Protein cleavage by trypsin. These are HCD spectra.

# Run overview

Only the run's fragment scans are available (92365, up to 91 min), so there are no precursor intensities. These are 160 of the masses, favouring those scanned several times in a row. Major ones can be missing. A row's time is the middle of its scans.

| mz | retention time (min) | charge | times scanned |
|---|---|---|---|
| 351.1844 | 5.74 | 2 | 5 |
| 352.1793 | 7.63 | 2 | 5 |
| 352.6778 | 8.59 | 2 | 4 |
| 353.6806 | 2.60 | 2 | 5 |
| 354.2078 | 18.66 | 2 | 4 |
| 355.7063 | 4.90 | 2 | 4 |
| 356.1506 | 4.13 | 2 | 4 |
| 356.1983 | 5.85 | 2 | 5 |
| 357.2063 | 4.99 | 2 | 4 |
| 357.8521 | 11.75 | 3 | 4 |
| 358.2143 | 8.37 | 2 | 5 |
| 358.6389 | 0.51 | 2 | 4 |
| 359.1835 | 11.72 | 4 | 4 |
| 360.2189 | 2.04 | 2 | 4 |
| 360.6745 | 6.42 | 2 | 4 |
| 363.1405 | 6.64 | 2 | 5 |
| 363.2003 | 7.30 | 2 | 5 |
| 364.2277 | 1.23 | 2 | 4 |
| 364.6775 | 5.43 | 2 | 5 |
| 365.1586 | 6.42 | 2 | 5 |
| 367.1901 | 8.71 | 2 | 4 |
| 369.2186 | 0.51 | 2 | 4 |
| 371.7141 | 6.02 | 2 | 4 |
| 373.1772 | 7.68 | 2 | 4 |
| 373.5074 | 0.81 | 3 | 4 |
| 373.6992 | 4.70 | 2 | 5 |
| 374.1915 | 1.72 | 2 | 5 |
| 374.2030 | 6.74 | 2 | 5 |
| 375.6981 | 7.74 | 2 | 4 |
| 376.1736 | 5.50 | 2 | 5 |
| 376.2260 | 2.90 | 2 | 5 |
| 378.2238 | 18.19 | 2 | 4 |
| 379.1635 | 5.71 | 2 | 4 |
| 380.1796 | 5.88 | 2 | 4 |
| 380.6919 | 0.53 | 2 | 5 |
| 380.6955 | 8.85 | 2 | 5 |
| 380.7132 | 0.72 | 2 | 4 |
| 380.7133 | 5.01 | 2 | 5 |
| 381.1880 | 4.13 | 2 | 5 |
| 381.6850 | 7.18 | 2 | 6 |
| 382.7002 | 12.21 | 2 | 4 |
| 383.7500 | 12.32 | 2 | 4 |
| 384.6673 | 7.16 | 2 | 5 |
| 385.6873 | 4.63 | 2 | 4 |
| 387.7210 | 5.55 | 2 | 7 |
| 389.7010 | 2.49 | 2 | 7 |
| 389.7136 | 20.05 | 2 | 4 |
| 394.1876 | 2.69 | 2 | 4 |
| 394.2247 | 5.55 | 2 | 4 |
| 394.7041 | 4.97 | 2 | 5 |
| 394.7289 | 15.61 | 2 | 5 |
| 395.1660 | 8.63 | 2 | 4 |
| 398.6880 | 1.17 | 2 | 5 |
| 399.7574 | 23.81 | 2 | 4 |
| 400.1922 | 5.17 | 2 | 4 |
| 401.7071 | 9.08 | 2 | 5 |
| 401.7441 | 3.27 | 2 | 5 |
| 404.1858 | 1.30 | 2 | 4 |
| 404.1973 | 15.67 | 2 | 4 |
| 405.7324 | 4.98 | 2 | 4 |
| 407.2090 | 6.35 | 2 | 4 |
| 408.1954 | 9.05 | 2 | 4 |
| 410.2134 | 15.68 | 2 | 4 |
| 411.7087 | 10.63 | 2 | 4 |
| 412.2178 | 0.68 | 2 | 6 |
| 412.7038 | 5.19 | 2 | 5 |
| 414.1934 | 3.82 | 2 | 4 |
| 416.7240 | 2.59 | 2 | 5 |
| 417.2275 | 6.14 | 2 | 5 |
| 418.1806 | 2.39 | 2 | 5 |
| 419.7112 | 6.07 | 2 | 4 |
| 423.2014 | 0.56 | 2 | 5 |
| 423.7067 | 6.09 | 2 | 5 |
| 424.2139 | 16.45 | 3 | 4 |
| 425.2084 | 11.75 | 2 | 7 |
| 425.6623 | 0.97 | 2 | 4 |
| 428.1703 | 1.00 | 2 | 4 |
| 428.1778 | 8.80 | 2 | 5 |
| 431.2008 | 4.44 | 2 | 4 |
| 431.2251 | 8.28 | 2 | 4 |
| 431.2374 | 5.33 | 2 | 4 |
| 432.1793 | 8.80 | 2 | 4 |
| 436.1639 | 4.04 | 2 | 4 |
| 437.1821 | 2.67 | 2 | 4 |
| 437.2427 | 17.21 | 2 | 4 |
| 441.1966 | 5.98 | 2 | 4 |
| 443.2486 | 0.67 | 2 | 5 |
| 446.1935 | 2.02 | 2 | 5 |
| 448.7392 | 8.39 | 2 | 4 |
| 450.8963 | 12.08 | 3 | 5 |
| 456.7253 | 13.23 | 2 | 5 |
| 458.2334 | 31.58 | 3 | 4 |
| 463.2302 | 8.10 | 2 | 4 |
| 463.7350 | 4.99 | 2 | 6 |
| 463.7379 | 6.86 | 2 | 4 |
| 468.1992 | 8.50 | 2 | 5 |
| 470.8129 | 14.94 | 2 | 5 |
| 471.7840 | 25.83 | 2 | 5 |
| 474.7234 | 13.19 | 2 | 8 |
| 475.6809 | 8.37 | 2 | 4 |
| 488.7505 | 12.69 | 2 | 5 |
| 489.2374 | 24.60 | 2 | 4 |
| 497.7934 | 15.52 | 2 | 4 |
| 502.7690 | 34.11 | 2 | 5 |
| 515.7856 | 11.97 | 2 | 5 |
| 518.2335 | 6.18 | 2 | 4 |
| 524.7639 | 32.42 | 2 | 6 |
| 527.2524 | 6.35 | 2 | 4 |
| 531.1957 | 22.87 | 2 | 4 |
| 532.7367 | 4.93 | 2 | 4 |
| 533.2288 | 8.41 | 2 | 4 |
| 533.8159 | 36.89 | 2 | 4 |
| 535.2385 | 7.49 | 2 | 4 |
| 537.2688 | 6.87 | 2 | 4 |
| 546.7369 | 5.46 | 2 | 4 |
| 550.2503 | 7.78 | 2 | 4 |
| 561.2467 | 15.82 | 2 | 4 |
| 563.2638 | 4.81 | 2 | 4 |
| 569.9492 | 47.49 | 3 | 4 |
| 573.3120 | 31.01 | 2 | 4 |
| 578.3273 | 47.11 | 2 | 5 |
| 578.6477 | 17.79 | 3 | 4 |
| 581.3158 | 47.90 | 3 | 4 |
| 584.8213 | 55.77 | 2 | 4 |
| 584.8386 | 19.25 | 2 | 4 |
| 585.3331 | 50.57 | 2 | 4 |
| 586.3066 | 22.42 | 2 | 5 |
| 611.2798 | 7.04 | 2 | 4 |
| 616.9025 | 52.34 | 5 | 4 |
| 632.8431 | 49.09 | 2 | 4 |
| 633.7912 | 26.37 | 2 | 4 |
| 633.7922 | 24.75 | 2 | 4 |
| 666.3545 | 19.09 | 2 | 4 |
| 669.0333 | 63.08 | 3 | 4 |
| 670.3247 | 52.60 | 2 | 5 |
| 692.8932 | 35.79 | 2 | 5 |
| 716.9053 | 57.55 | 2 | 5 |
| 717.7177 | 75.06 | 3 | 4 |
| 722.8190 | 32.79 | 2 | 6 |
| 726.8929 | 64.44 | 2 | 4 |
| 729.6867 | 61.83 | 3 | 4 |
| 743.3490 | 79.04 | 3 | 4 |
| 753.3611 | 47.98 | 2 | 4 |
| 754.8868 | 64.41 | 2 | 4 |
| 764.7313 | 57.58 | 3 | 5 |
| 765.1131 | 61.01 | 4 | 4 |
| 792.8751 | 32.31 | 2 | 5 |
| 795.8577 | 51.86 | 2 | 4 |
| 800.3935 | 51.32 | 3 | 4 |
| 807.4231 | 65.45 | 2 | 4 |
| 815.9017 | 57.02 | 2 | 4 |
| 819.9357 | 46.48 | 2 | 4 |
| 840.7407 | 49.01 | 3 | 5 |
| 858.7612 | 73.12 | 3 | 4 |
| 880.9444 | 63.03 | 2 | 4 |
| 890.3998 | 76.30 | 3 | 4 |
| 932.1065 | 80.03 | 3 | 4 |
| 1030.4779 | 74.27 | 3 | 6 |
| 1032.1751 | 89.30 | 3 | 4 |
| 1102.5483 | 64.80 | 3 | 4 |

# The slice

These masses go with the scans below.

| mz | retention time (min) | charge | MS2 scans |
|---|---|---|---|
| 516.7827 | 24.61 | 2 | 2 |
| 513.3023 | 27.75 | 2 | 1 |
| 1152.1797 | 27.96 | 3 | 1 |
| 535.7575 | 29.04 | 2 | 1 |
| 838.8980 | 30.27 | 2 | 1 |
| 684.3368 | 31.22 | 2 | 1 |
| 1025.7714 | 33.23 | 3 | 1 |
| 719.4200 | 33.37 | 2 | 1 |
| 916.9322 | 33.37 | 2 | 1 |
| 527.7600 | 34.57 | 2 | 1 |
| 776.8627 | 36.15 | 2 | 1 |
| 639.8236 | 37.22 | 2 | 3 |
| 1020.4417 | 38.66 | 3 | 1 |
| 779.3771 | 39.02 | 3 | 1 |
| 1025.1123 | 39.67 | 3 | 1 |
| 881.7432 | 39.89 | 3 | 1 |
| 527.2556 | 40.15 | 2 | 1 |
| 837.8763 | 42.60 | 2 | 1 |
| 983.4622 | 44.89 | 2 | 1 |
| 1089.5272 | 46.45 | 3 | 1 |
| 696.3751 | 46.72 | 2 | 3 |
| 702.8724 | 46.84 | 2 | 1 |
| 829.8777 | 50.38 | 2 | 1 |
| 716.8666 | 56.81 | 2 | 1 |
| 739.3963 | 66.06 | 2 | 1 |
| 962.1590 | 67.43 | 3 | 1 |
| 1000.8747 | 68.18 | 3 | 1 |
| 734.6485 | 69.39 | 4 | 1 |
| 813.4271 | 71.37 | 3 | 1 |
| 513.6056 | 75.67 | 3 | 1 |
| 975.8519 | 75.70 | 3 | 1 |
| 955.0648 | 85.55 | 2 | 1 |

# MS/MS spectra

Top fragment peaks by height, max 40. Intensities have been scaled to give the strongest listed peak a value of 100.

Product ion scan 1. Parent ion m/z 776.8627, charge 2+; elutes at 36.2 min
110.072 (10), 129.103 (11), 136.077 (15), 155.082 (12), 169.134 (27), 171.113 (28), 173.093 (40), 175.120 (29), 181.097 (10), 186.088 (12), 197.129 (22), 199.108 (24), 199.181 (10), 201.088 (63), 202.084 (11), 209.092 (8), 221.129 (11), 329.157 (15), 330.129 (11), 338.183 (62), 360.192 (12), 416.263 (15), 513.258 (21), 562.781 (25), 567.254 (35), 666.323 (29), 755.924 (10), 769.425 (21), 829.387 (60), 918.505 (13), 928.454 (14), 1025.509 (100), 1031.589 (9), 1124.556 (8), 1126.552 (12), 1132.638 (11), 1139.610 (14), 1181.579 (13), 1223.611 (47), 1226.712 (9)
Possible sequences:
1. AEEPTPVYVGGDYR	90%
Interpreted peaks: immonium Y (136.077), PV-CO internal (169.134), PT-CO internal (171.113), a2+ (173.093), y1+ (175.120), PT-H2O internal (181.097), PV internal (197.129), PT internal (199.108), b2+ (201.088), b3+ (330.129), y2+ (338.183), PVY internal (360.192), y9++ (513.258), y5+ (567.254), y6+ (666.323), y7+ (829.387), y8+ (928.454), y9+ (1025.509), y10+ (1126.552), y11+ (1223.611)
Probable second peptide in the scan: AGGAYTLNTASAVTVR [z=2] - b3+ (186.088), y9+ (918.505), y10+ (1031.589), y11+ (1132.638)

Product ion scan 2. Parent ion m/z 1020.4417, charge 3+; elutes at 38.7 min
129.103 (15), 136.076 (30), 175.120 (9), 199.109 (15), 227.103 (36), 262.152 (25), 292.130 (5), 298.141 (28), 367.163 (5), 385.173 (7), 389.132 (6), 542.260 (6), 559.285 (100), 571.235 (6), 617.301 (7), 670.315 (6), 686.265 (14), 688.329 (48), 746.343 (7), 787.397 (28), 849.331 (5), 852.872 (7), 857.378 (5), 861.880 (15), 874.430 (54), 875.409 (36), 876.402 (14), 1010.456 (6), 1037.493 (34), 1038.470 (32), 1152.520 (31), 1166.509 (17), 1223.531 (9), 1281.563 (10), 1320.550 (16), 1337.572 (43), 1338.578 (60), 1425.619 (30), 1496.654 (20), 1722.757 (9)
Possible sequences:
1. KLEMDEEYQGNPEASGEDYSVEPAESR	99%
Interpreted peaks: immonium Y (136.076), y1+ (175.120), PE-CO internal (199.109), PE internal (227.103), y2+ (262.152), YQ internal (292.130), PEA internal (298.141), PEAS internal (385.173), SGED internal (389.132), y5-NH3+ (542.260), y5+ (559.285), PEASGE internal (571.235), b5+ (617.301), y6-H2O+ (670.315), y6+ (688.329), b6+ (746.343), y7+ (787.397), b7-H2O+ (857.378), y16++ (861.880), y8+ (874.430), y9+ (1037.493), y10+ (1152.520), b9+ (1166.509), b10+ (1223.531), y11+ (1281.563), b11-NH3+ (1320.550), b11+ (1337.572), y12+ (1338.578), y13+ (1425.619), y14+ (1496.654), y16+ (1722.757)

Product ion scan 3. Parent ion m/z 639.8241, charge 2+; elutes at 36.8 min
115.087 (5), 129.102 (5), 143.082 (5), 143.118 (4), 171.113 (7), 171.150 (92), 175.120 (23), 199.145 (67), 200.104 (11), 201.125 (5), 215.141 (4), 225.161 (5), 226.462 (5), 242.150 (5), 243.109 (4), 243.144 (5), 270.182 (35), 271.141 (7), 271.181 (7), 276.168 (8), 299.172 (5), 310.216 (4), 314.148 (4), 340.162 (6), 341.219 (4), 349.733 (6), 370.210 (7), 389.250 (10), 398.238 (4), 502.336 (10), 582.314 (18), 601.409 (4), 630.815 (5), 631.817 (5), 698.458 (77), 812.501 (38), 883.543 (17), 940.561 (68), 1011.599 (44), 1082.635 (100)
Possible sequences: no peptide assigned

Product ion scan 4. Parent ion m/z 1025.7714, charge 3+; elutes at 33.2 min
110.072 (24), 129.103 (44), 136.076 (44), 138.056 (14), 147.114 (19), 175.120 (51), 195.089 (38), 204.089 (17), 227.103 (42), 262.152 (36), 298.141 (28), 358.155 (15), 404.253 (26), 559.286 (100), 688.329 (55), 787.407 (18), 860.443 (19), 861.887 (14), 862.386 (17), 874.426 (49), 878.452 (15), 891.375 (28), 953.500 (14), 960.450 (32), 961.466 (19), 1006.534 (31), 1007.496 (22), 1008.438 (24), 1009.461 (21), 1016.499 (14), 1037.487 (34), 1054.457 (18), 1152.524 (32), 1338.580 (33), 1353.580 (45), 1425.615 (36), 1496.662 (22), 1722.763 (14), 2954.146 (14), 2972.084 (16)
Against scan 2, the neutral mass is about 15.99 Da heavier. The peaks in common include that scan's y8+, y9+, y10+, y12+, y13+, y14+, y16+ and y16++. Moved by the same mass: that scan's b11+ to 1353.580.
Possible sequences:
1. KLEM[Oxidation]DEEYQGNPEASGEDYSVEPAESR	99%
Interpreted peaks: immonium Y (136.076), y1+ (175.120), PE internal (227.103), y2+ (262.152), PEA internal (298.141), y5+ (559.286), y6+ (688.329), y7+ (787.407), y16++ (861.887), y16++ isotope (862.386), y8+ (874.426), b7+ (891.375), y9+ (1037.487), b8+ (1054.457), y10+ (1152.524), y12+ (1338.580), b11+ (1353.580), y13+ (1425.615), y14+ (1496.662), y16+ (1722.763)

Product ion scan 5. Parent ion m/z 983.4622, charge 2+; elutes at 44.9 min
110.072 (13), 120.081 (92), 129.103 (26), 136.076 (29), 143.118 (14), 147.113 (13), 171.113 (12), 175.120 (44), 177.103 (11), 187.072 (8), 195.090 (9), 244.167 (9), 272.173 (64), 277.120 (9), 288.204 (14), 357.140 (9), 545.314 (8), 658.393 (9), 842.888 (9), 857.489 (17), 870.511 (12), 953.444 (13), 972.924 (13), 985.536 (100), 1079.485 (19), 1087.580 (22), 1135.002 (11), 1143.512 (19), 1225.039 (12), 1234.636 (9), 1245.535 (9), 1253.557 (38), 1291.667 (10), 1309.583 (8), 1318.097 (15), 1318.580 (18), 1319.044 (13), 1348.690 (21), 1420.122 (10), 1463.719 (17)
Possible sequences:
1. SGTEQDGGFTEAQLQELR	99%
Interpreted peaks: immonium F (120.081), y1+ (175.120), y2+ (288.204), b4-H2O+ (357.140), y5+ (658.393), y7+ (857.489), y9+ (1087.580), y11+ (1291.667), y12+ (1348.690), y13+ (1463.719)

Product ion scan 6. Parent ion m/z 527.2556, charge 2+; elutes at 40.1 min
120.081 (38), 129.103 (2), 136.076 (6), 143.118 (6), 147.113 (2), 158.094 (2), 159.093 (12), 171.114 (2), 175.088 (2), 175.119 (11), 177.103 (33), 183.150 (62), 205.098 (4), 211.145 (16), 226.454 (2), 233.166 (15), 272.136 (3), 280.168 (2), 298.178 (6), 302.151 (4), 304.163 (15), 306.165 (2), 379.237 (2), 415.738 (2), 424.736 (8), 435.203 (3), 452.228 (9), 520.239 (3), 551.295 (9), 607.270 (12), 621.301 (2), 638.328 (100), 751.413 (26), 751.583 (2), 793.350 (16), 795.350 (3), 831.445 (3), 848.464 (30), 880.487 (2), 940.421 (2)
Possible sequences:
1. LFWSTDER	99%
Interpreted peaks: immonium F (120.081), y1-NH3+ (158.094), immonium W (159.093), y1+ (175.119), a2+ (233.166), y2+ (304.163), y4+ (520.239), y5+ (607.270), y6+ (793.350), y7+ (940.421)

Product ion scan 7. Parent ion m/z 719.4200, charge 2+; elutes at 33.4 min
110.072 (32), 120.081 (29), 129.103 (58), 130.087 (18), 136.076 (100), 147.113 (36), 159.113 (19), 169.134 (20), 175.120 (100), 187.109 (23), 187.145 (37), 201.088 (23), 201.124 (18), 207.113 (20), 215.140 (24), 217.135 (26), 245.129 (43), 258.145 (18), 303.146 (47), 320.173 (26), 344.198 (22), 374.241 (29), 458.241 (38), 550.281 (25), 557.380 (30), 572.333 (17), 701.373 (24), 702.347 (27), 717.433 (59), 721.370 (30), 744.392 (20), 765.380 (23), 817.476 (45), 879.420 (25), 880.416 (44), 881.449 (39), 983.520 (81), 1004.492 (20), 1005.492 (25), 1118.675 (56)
Possible sequences:
1. YRPLVHDVLGLR	90%
Interpreted peaks: immonium H (110.072), immonium Y (136.076), y1+ (175.120), b2-NH3+ (303.146), b2+ (320.173), y5+ (557.380), y10+ (1118.675)

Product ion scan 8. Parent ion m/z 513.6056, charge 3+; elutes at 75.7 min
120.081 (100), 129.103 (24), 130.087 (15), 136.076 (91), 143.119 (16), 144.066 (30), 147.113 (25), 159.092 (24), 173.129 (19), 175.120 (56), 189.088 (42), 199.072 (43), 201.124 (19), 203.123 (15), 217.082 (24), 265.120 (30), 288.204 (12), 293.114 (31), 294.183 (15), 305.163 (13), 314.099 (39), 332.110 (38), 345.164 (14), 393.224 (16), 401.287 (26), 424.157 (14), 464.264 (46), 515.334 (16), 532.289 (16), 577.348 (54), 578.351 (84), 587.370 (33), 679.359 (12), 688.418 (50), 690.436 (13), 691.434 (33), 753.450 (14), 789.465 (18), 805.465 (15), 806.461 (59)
Possible sequences:
1. YEMVNLTTWLLR	99%
Interpreted peaks: immonium Y (136.076), immonium W (159.092), y1+ (175.120), a2+ (265.120), y2+ (288.204), b2+ (293.114), y3+ (401.287), b3+ (424.157), y4+ (587.370), y5+ (688.418), y6+ (789.465)

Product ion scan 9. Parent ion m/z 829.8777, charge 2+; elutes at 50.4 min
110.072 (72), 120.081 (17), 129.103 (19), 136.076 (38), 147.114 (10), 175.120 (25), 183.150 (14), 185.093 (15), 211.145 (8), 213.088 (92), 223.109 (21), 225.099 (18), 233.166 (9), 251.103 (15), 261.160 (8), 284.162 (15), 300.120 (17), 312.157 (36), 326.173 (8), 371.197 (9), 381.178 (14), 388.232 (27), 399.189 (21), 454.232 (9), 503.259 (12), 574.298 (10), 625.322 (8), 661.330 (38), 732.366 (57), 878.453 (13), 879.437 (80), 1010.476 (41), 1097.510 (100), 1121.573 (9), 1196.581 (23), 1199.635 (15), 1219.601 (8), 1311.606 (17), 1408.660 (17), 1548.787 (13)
Possible sequences:
1. YSPDVSMFASADVNR	99%
Interpreted peaks: immonium F (120.081), immonium Y (136.076), y1+ (175.120), SP internal (185.093), PD internal (213.088), a2+ (223.109), b2+ (251.103), SPD internal (300.120), PDV internal (312.157), y3+ (388.232), SPDV internal (399.189), y4+ (503.259), y5+ (574.298), y6+ (661.330), y7+ (732.366), y8+ (879.437), y9+ (1010.476), y10+ (1097.510), y11+ (1196.581), y12+ (1311.606), y13+ (1408.660)

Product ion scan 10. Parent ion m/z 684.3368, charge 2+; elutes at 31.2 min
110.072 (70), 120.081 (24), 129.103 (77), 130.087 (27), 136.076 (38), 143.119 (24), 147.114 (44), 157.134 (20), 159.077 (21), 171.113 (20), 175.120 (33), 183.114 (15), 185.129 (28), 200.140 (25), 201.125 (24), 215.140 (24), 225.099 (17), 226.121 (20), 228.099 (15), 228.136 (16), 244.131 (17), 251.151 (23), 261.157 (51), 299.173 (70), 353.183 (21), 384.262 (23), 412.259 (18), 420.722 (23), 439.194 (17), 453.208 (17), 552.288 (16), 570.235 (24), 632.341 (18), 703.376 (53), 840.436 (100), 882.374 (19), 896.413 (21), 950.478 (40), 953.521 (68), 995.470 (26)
Possible sequences:
1. TGSATPMNVTFNK	90%
Interpreted peaks: immonium F (120.081), y1-H2O+ (129.103), y1-NH3+ (130.087), y1+ (147.114), b2+ (159.077), b3-H2O+ (228.099), y2-NH3+ (244.131), y2+ (261.157), y6-NH3++ (353.183), y8+ (950.478)

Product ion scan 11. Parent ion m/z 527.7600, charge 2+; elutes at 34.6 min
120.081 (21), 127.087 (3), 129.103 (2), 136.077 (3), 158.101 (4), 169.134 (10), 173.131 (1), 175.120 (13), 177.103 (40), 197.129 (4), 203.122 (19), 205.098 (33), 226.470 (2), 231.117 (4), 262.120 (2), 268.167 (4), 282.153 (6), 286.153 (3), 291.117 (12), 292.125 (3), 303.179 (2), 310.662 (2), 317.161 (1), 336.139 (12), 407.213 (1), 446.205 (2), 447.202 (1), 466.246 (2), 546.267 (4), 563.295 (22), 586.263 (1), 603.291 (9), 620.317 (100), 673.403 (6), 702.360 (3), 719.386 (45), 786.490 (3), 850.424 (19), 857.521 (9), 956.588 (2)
Possible sequences:
1. GFMVGPYQR	99%
Interpreted peaks: immonium F (120.081), immonium Y (136.077), y1+ (175.120), a2+ (177.103), MV-CO internal (203.122), b2+ (205.098), MV internal (231.117), y4++ (282.153), y2-NH3+ (286.153), y2+ (303.179), y5++ (310.662), b3+ (336.139), GPYQ internal (446.205), y3+ (466.246), y4-NH3+ (546.267), y4+ (563.295), y5-NH3+ (603.291), y5+ (620.317), y6-NH3+ (702.360), y6+ (719.386), y7+ (850.424)

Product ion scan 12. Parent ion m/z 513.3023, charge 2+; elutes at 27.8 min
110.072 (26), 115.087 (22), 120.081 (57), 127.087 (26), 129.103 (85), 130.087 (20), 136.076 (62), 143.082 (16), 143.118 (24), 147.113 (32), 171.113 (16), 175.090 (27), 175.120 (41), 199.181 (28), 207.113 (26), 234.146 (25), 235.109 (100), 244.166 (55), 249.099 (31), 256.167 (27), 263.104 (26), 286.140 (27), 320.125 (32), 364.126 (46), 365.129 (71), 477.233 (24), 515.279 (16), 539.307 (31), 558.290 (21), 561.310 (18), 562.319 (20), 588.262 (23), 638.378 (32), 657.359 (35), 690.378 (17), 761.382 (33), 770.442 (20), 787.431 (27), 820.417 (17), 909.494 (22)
Possible sequences:
1. AALLVAQDPK	99%
Interpreted peaks: a2+ (115.087), y1-H2O+ (129.103), y1-NH3+ (130.087), b2+ (143.082), y1+ (147.113), y2+ (244.166), b3+ (256.167), y5+ (558.290), y6+ (657.359), y7+ (770.442)

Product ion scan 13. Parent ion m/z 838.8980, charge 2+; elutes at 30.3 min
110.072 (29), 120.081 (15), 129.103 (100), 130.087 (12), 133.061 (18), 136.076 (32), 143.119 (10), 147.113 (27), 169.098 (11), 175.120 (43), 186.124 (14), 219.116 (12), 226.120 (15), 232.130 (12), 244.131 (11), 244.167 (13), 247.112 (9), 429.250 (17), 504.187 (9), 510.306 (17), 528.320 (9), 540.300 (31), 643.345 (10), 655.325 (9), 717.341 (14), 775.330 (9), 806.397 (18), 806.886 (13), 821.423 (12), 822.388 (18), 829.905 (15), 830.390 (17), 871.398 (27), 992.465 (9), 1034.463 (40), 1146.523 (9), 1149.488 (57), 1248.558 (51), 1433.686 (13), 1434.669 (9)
Possible sequences:
1. KDGKVDYSEDFFAR	99%
Interpreted peaks: immonium F (120.081), immonium Y (136.076), y1+ (175.120), GK internal (186.124), FA internal (219.116), b2-H2O+ (226.120), b2+ (244.131), b4+ (429.250), b5-H2O+ (510.306), b5+ (528.320), y4+ (540.300), b6+ (643.345), y5+ (655.325), y12++ (717.341), p-H2O++ (829.905), p-NH3++ (830.390), y7+ (871.398), y8+ (1034.463), y9+ (1149.488), y10+ (1248.558), y12+ (1433.686)

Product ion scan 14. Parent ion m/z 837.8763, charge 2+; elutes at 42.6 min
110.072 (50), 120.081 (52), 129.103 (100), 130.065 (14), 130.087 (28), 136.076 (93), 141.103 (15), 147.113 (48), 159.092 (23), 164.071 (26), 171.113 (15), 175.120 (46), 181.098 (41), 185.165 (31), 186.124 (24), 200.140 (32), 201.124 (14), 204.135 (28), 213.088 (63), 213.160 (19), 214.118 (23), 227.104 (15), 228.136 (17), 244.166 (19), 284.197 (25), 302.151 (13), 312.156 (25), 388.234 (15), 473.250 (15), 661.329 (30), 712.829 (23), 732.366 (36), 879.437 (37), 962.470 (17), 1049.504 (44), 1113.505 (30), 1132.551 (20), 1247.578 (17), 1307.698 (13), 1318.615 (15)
Relative to scan 9, the neutral mass is about 16.00 Da heavier. Recurring here: that scan's y1+, y3+, y6+, y7+ and y8+. Shifted by that mass: scan 9's y10+ to 1113.505.
Possible sequences:
1. YSPDVSM[Oxidation]FASADVNR	99%
Interpreted peaks: immonium F (120.081), immonium Y (136.076), y1+ (175.120), PDV internal (312.156), y3+ (388.234), y6+ (661.329), y13++ (712.829), y7+ (732.366), y8+ (879.437), y9-CH4SO+ (962.470), y10-CH4SO+ (1049.504), y10+ (1113.505)

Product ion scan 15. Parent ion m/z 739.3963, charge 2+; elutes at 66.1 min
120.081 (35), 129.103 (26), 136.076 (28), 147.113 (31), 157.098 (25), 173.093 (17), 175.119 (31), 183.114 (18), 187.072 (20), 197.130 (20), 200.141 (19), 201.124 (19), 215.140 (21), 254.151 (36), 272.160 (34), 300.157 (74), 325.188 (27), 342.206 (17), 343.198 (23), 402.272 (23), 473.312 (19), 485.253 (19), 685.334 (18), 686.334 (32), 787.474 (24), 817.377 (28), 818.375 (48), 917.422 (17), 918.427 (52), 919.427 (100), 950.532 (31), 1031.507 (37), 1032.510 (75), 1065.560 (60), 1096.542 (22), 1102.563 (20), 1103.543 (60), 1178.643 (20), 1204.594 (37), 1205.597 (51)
Possible sequences:
1. ADLLDYNSLAAAIK	99%
Interpreted peaks: y1-H2O+ (129.103), immonium Y (136.076), y1+ (147.113), b2+ (187.072), a3+ (272.160), b3+ (300.157), DLL internal (342.206), SLAA internal (343.198), y4+ (402.272), y5+ (473.312), y8+ (787.474), y9+ (950.532), y10+ (1065.560), y11+ (1178.643)

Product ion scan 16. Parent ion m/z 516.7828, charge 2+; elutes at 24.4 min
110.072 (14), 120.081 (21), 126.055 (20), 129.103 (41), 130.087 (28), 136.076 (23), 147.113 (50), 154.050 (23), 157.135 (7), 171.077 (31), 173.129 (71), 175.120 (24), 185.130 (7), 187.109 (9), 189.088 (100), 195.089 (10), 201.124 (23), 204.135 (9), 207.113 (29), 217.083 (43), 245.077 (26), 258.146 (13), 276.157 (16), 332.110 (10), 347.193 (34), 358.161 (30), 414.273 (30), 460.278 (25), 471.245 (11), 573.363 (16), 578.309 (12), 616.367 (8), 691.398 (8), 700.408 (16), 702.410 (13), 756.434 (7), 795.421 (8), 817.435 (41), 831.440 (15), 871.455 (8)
Possible sequences:
1. TVMSGAAPLGK isolated at M+1	99%
Interpreted peaks: y1-H2O+ (129.103), y1-NH3+ (130.087), y1+ (147.113), a2+ (173.129), y2-NH3+ (187.109), b2+ (201.124), y2+ (204.135), y4+ (414.273), y8+ (700.408), y9+ (831.440)

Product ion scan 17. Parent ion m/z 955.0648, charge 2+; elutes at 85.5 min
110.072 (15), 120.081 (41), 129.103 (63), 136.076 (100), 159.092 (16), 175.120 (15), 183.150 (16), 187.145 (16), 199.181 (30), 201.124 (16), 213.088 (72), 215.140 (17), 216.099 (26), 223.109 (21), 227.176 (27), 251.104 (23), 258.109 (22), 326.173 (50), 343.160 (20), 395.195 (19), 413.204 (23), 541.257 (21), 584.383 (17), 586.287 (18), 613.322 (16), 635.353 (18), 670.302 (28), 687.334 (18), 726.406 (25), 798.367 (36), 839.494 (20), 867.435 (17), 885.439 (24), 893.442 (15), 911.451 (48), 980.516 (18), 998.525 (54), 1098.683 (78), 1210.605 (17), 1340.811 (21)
Possible sequences:
1. ILENVEIPSSVLELLIK	60%
Interpreted peaks: y1-H2O+ (129.103), a2+ (199.181), b2+ (227.176), y10+ (1098.683), y12+ (1340.811)

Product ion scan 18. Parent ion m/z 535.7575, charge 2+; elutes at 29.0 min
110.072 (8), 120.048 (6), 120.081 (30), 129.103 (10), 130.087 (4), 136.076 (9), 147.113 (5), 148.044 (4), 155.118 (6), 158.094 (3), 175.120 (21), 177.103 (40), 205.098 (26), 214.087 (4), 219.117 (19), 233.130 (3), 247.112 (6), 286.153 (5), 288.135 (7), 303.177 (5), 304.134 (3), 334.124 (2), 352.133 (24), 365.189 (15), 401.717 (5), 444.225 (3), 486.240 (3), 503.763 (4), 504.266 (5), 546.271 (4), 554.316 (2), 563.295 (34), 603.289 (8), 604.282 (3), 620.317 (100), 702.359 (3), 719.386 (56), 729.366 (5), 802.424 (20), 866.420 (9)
Relative to scan 11, this peptide measures about 16.00 Da heavier. The peaks in common include that scan's b2+, y1+, y2+, y4+, y5+ and y6+. Moved by the same mass: that scan's b3+ to 352.133, y7+ to 866.420.
Possible sequences:
1. GFM[Oxidation]VGPYQR	99%
Interpreted peaks: immonium F (120.081), immonium Y (136.076), y1-NH3+ (158.094), y1+ (175.120), a2+ (177.103), b2+ (205.098), M[Oxidation]V-CO internal (219.117), M[Oxidation]V internal (247.112), y2-NH3+ (286.153), b3-CH4SO+ (288.135), y2+ (303.177), M[Oxidation]VG internal (304.134), b3-H2O+ (334.124), b3+ (352.133), b5-CH4SO+ (444.225), p-CH4SO++ (503.763), y4-NH3+ (546.271), y4+ (563.295), y5-NH3+ (603.289), y5+ (620.317), y6-NH3+ (702.359), y6+ (719.386), y7-CH4SO+ (802.424), y7+ (866.420)

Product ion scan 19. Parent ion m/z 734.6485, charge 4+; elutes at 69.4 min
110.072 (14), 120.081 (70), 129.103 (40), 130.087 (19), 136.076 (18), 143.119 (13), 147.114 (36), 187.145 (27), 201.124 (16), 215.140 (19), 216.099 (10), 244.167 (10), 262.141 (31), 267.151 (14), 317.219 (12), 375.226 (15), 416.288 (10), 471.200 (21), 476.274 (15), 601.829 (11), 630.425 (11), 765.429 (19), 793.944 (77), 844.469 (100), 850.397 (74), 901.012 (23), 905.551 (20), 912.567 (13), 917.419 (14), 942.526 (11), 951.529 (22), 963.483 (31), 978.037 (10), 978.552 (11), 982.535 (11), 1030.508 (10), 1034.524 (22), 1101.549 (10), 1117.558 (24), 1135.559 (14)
Possible sequences:
1. KSQYLDDIATLTGGTVIREEIGLSLDK	90%
Interpreted peaks: y1-H2O+ (129.103), y1-NH3+ (130.087), immonium Y (136.076), y1+ (147.114), TL-CO internal (187.145), TV internal (201.124), TL internal (215.140), SQ internal (216.099), y2+ (262.141), y3+ (375.226), y14++ (765.429), y15++ (793.944), y16++ (844.469), b7+ (850.397), y17++ (901.012), y18-H2O++ (942.526), y18++ (951.529), b8+ (963.483), b9+ (1034.524), b10-H2O+ (1117.558), b10+ (1135.559)

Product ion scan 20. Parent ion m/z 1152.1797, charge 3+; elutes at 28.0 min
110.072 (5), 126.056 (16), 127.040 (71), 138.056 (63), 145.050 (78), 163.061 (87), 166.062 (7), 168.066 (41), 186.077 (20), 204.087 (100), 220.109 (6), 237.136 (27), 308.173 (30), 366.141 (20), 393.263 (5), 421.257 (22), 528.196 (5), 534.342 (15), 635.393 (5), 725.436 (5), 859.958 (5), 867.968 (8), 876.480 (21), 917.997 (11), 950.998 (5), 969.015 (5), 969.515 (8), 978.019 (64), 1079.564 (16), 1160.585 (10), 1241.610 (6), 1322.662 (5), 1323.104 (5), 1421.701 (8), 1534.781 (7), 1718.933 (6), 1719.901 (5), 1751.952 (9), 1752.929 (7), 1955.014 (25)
Possible sequences:
1. VHAILTYN[Glycan:HexNAc2Hex8]DTNHLIK	90%
Interpreted peaks: immonium H (110.072), oxonium HexNAc fragment (138.056), oxonium HexNAc-2H2O (168.066), oxonium HexNAc-H2O (186.077), oxonium HexNAc (204.087), b2+ (237.136), b3+ (308.173), oxonium HexHexNAc (366.141), a4+ (393.263), b4+ (421.257), oxonium Hex2HexNAc (528.196), b5+ (534.342), b6+ (635.393), y6+ (725.436), Y0++ (876.480), Y1++ (978.019), Y2++ (1079.564), Y3++ (1160.585), Y4++ (1241.610), Y0+ (1751.952), Y1+ (1955.014)

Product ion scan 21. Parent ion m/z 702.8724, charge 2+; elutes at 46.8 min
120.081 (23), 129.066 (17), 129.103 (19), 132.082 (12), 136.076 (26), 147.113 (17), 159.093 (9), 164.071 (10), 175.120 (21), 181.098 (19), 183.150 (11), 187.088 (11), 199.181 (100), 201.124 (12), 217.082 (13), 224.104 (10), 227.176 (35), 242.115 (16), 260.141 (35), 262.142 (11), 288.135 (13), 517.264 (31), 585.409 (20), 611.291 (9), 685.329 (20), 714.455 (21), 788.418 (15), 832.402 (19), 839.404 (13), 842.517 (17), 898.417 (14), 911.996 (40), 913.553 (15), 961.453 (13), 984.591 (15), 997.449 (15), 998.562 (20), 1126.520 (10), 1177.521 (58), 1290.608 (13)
Possible sequences:
1. ATSFPIASLPADSK	90%
Interpreted peaks: immonium F (120.081), y1-H2O+ (129.103), y1+ (147.113), b3-H2O+ (242.115), y5+ (517.264), y8+ (788.418), y10+ (998.562)

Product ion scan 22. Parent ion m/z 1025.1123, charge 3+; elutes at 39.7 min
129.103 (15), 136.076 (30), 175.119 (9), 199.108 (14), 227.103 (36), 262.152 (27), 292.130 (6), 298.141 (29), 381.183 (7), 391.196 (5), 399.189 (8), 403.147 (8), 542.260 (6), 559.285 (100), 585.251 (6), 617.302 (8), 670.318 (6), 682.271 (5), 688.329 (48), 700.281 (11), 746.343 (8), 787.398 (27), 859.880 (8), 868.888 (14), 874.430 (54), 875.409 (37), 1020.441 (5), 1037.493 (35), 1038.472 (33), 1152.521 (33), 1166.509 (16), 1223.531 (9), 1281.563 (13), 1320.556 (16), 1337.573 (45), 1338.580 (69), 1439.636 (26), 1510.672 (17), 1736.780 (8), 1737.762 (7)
Possible sequences: unassigned

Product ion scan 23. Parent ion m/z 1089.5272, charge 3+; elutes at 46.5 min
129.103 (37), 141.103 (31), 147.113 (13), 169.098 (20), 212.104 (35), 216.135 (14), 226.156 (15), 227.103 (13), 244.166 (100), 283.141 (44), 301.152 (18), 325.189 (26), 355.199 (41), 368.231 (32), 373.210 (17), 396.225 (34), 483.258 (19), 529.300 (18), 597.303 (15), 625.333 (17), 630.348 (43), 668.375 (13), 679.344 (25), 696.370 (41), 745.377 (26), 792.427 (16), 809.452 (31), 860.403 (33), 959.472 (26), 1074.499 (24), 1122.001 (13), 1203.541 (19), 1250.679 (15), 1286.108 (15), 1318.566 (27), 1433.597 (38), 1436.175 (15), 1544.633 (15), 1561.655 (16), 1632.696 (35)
Possible sequences:
1. APNLSNVISKPEPSTVAQDDEDVDDTGVEPK	75%
Interpreted peaks: y1-H2O+ (129.103), a2+ (141.103), y1+ (147.113), b2+ (169.098), PN internal (212.104), SK internal (216.135), y2-H2O+ (226.156), PE internal (227.103), y2+ (244.166), b3+ (283.141), SNV internal (301.152), PNL internal (325.189), y3-H2O+ (355.199), a4+ (368.231), y3+ (373.210), b4+ (396.225), b5+ (483.258), y5+ (529.300), b6+ (597.303), PNLSNV internal (625.333), y6+ (630.348), a7+ (668.375), b7-NH3+ (679.344), b7+ (696.370), y7+ (745.377), b8-NH3+ (792.427), b8+ (809.452), y8+ (860.403), y9+ (959.472), y10+ (1074.499), y21++ (1122.001), y11+ (1203.541), b12+ (1250.679), y24++ (1286.108), y12+ (1318.566), y13+ (1433.597), y27++ (1436.175), y14-NH3+ (1544.633), y14+ (1561.655), y15+ (1632.696)

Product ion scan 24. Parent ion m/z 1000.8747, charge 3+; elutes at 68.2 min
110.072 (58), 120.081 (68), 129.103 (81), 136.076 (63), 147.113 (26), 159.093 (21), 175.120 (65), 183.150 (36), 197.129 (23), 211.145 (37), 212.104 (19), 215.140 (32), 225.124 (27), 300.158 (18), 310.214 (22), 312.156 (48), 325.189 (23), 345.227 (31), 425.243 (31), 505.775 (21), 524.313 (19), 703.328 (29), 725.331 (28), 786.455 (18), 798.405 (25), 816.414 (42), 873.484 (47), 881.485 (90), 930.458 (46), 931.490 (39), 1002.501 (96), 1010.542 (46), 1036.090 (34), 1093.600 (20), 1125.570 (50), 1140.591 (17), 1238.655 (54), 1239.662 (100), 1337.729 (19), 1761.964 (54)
Possible sequences:
1. LGSDSDKINPLVPVDLVIDHSVQVDVAR	90%
Interpreted peaks: immonium H (110.072), y1+ (175.120), PL-CO internal (183.150), VP internal (197.129), PL internal (211.145), NP internal (212.104), PLV internal (310.214), PVD internal (312.156), INP internal (325.189), y3+ (345.227), PVDL internal (425.243), y9++ (505.775), PVDLV internal (524.313), b7+ (703.328), y7+ (786.455), b8-H2O+ (798.405), b8+ (816.414), y8+ (873.484), y16++ (881.485), b9+ (930.458), y9+ (1010.542), y19++ (1036.090), y10+ (1125.570), b11+ (1140.591), y11+ (1238.655), b12+ (1239.662), y12+ (1337.729), y16+ (1761.964)

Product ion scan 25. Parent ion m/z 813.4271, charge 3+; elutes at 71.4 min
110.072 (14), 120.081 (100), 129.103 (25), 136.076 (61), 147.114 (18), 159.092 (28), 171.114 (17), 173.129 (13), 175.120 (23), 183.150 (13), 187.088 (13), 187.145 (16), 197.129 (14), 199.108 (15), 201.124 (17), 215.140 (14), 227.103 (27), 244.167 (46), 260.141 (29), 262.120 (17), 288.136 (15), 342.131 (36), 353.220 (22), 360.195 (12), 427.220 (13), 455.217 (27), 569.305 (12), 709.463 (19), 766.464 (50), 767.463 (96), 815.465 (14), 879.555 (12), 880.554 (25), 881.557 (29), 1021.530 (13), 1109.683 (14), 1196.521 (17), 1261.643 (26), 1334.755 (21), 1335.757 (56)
Possible sequences:
1. ISGYADAAQAPELFTTAPALAIPK with a sodium ion in place of a proton (+21.982 Da); the site is not settled	40%
Interpreted peaks: immonium F (120.081), y1-H2O+ (129.103), immonium Y (136.076), y1+ (147.114), a2+ (173.129), b2+ (201.124), y2+ (244.167), APAL internal (353.220), y7+ (709.463), y9+ (881.557), b12+ (1196.521)

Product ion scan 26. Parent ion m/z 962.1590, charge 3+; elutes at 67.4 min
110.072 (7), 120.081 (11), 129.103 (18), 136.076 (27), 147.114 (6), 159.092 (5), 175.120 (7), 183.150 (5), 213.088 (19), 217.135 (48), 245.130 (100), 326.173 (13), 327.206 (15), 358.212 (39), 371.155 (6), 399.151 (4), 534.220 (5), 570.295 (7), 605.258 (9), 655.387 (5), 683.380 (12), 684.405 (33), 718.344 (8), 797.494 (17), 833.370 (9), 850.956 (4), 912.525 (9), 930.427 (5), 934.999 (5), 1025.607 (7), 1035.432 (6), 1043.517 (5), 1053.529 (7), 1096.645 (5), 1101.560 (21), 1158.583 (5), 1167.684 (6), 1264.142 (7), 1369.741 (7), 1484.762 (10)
Possible sequences:
1. PFIPDIPGSEYAIDSDAALDLPTKPNK	99%
Interpreted peaks: immonium F (120.081), y1-H2O+ (129.103), immonium Y (136.076), y1+ (147.114), PD internal (213.088), a2+ (217.135), b2+ (245.130), IPD internal (326.173), PTK internal (327.206), b3+ (358.212), PGSEY internal (534.220), b5+ (570.295), PGSEYA internal (605.258), a6+ (655.387), b6+ (683.380), y6+ (684.405), y7+ (797.494), y8+ (912.525), y9+ (1025.607), b10+ (1053.529), y10+ (1096.645), y21++ (1101.560), y11+ (1167.684), b24++ (1264.142), y13+ (1369.741), y14+ (1484.762)

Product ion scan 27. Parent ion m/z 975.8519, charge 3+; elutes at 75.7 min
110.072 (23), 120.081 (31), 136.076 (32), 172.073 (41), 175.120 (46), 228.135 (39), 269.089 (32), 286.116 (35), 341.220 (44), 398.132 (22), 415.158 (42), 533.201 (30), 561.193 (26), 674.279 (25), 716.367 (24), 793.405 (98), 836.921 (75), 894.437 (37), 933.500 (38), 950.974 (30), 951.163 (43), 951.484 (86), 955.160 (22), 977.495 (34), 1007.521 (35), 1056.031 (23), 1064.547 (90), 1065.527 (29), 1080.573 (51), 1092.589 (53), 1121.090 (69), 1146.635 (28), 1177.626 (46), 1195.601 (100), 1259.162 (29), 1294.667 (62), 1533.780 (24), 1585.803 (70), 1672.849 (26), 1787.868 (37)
Possible sequences:
1. VLQGHIALDQAVFPENTPGFVLDAFAR	60%
Interpreted peaks: immonium H (110.072), immonium F (120.081), y1+ (175.120), b3+ (341.220), y10+ (1092.589), b11+ (1146.635), y14+ (1533.780)

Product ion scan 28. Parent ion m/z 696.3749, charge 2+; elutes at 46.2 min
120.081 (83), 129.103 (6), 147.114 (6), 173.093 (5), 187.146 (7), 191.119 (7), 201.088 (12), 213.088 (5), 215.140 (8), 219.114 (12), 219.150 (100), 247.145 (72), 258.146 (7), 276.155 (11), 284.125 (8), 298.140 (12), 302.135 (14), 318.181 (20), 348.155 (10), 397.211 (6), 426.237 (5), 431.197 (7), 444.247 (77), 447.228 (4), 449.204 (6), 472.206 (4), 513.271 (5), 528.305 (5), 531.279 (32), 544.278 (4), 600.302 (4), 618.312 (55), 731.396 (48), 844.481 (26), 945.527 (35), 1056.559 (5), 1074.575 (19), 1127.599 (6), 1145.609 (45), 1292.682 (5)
Possible sequences:
1. VFAETLLSSPAEK	99%
Interpreted peaks: immonium F (120.081), y1-H2O+ (129.103), y1+ (147.114), AE-CO internal (173.093), TL-CO internal (187.146), FA-CO internal (191.119), AE internal (201.088), TL internal (215.140), FA internal (219.114), a2+ (219.150), b2+ (247.145), y2-H2O+ (258.146), y2+ (276.155), AET-H2O internal (284.125), PAE internal (298.140), AET internal (302.135), b3+ (318.181), FAE internal (348.155), y4-H2O+ (426.237), y4+ (444.247), b4+ (447.228), FAET internal (449.204), y5-H2O+ (513.271), y5+ (531.279), y6-H2O+ (600.302), y6+ (618.312), y7+ (731.396), y8+ (844.481), y9+ (945.527), y10-H2O+ (1056.559), y10+ (1074.575), y11-H2O+ (1127.599), y11+ (1145.609), y12+ (1292.682)

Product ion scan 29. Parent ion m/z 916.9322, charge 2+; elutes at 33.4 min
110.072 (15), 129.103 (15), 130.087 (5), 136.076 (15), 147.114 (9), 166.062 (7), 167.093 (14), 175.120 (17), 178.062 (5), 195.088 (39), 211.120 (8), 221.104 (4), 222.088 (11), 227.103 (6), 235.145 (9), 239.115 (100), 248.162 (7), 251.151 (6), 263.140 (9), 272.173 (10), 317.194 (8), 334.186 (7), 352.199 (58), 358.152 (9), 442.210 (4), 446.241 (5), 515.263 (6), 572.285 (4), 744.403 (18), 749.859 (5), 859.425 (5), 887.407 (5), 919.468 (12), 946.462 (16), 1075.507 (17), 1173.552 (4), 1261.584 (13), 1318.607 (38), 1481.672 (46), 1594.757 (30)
Possible sequences:
1. THLYGWESDQAVEAAR	99%
Interpreted peaks: immonium H (110.072), immonium Y (136.076), y1+ (175.120), a2+ (211.120), b2-H2O+ (221.104), b2+ (239.115), HL internal (251.151), y3+ (317.194), b3-H2O+ (334.186), b3+ (352.199), y4+ (446.241), b4+ (515.263), b5+ (572.285), y7+ (744.403), y8+ (859.425), b7+ (887.407), y9+ (946.462), y10+ (1075.507), y11+ (1261.584), y12+ (1318.607), y13+ (1481.672), y14+ (1594.757)

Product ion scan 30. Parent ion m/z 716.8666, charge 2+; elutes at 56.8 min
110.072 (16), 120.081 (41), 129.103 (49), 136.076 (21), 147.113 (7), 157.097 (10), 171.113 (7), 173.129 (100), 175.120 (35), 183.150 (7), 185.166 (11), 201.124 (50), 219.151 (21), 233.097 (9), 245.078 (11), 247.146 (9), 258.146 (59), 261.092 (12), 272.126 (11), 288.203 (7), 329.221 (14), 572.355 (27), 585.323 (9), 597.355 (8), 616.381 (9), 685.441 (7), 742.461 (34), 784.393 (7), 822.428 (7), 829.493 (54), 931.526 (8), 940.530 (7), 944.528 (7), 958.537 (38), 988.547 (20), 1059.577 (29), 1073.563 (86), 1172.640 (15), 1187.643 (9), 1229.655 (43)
Possible sequences:
1. MELDSFIAHITR	90%
Interpreted peaks: immonium H (110.072), immonium F (120.081), y1+ (175.120), a2+ (233.097), b2+ (261.092), y5+ (597.355), y8+ (944.528), y9+ (1059.577), y10+ (1172.640)
Probable second peptide in the scan: SLGVDESGLGNLIR [z=2] - b2+ (201.124), b3+ (258.146), y2+ (288.203), y5+ (572.355), y6+ (685.441), y7+ (742.461), y8+ (829.493), y9+ (958.537), y10+ (1073.563), y12+ (1229.655)

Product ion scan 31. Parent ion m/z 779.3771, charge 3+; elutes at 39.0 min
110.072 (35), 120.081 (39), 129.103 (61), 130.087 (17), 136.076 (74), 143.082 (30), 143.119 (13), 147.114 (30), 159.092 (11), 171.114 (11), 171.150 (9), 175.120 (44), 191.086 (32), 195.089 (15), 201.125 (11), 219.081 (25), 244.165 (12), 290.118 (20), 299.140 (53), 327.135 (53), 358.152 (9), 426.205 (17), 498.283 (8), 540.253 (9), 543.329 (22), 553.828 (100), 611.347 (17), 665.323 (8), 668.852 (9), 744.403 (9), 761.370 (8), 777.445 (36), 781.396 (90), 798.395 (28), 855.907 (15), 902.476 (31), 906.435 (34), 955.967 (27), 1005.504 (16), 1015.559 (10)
Possible sequences:
1. YYVVTDSGDDDPVNPRPGTLR	99%
Interpreted peaks: immonium Y (136.076), y1+ (175.120), VT internal (201.125), a2+ (299.140), b2+ (327.135), b3+ (426.205), y5+ (543.329), y10++ (553.828), y11++ (611.347), y12++ (668.852), y15++ (798.395), y16++ (855.907), y17++ (906.435), y18++ (955.967), y19++ (1005.504)

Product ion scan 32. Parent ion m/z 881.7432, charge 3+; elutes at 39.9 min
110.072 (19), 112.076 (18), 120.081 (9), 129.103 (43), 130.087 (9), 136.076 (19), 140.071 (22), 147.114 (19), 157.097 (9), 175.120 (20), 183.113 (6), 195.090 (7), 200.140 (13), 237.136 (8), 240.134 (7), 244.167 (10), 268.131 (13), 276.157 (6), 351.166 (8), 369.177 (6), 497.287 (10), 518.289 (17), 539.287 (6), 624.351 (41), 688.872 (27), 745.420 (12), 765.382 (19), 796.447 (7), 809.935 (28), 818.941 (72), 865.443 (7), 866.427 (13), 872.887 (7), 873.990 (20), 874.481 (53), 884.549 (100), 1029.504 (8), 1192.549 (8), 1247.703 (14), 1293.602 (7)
Possible sequences:
1. QVGGSEADMMAANELNAHASLQSSPK	45%
Interpreted peaks: immonium H (110.072), y1-H2O+ (129.103), y1-NH3+ (130.087), y1+ (147.114), y3-H2O++ (157.097), a2+ (200.140), y2+ (244.167), b3-NH3+ (268.131)

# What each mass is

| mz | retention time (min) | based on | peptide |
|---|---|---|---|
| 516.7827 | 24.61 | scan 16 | TVMSGAAPLGK isolated at M+1 |
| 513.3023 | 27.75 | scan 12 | AALLVAQDPK |
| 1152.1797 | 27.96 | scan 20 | VHAILTYN[Glycan:HexNAc2Hex8]DTNHLIK |
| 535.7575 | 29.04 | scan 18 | GFM[Oxidation]VGPYQR |
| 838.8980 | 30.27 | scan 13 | KDGKVDYSEDFFAR |
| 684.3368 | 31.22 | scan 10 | TGSATPMNVTFNK |
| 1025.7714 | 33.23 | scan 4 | KLEM[Oxidation]DEEYQGNPEASGEDYSVEPAESR |
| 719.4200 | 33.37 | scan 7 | YRPLVHDVLGLR |
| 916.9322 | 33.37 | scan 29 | THLYGWESDQAVEAAR |
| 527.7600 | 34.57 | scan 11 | GFMVGPYQR |
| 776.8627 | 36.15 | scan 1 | AEEPTPVYVGGDYR |
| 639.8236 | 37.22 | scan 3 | unlabelled |
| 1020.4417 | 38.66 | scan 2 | KLEMDEEYQGNPEASGEDYSVEPAESR |
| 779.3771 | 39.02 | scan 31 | YYVVTDSGDDDPVNPRPGTLR |
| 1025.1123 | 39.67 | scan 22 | unlabelled |
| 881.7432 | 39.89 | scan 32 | QVGGSEADMMAANELNAHASLQSSPK (only a guess) |
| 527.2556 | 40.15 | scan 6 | LFWSTDER |
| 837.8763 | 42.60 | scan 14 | YSPDVSM[Oxidation]FASADVNR |
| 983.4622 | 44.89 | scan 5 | SGTEQDGGFTEAQLQELR |
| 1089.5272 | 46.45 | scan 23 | APNLSNVISKPEPSTVAQDDEDVDDTGVEPK (uncertain) |
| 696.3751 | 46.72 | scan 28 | VFAETLLSSPAEK |
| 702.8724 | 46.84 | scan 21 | ATSFPIASLPADSK |
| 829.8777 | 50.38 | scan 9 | YSPDVSMFASADVNR |
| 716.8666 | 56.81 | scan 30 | MELDSFIAHITR |
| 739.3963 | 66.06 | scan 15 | ADLLDYNSLAAAIK |
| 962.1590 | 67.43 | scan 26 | PFIPDIPGSEYAIDSDAALDLPTKPNK |
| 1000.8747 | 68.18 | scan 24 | LGSDSDKINPLVPVDLVIDHSVQVDVAR |
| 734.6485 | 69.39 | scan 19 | KSQYLDDIATLTGGTVIREEIGLSLDK |
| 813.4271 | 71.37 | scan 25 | ISGYADAAQAPELFTTAPALAIPK plus a sodium ion in place of a proton (+21.982 Da), site not determined (only a guess) |
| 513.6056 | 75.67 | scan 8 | YEMVNLTTWLLR |
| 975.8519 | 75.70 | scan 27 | VLQGHIALDQAVFPENTPGFVLDAFAR (uncertain) |
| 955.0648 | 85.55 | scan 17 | ILENVEIPSSVLELLIK (uncertain) |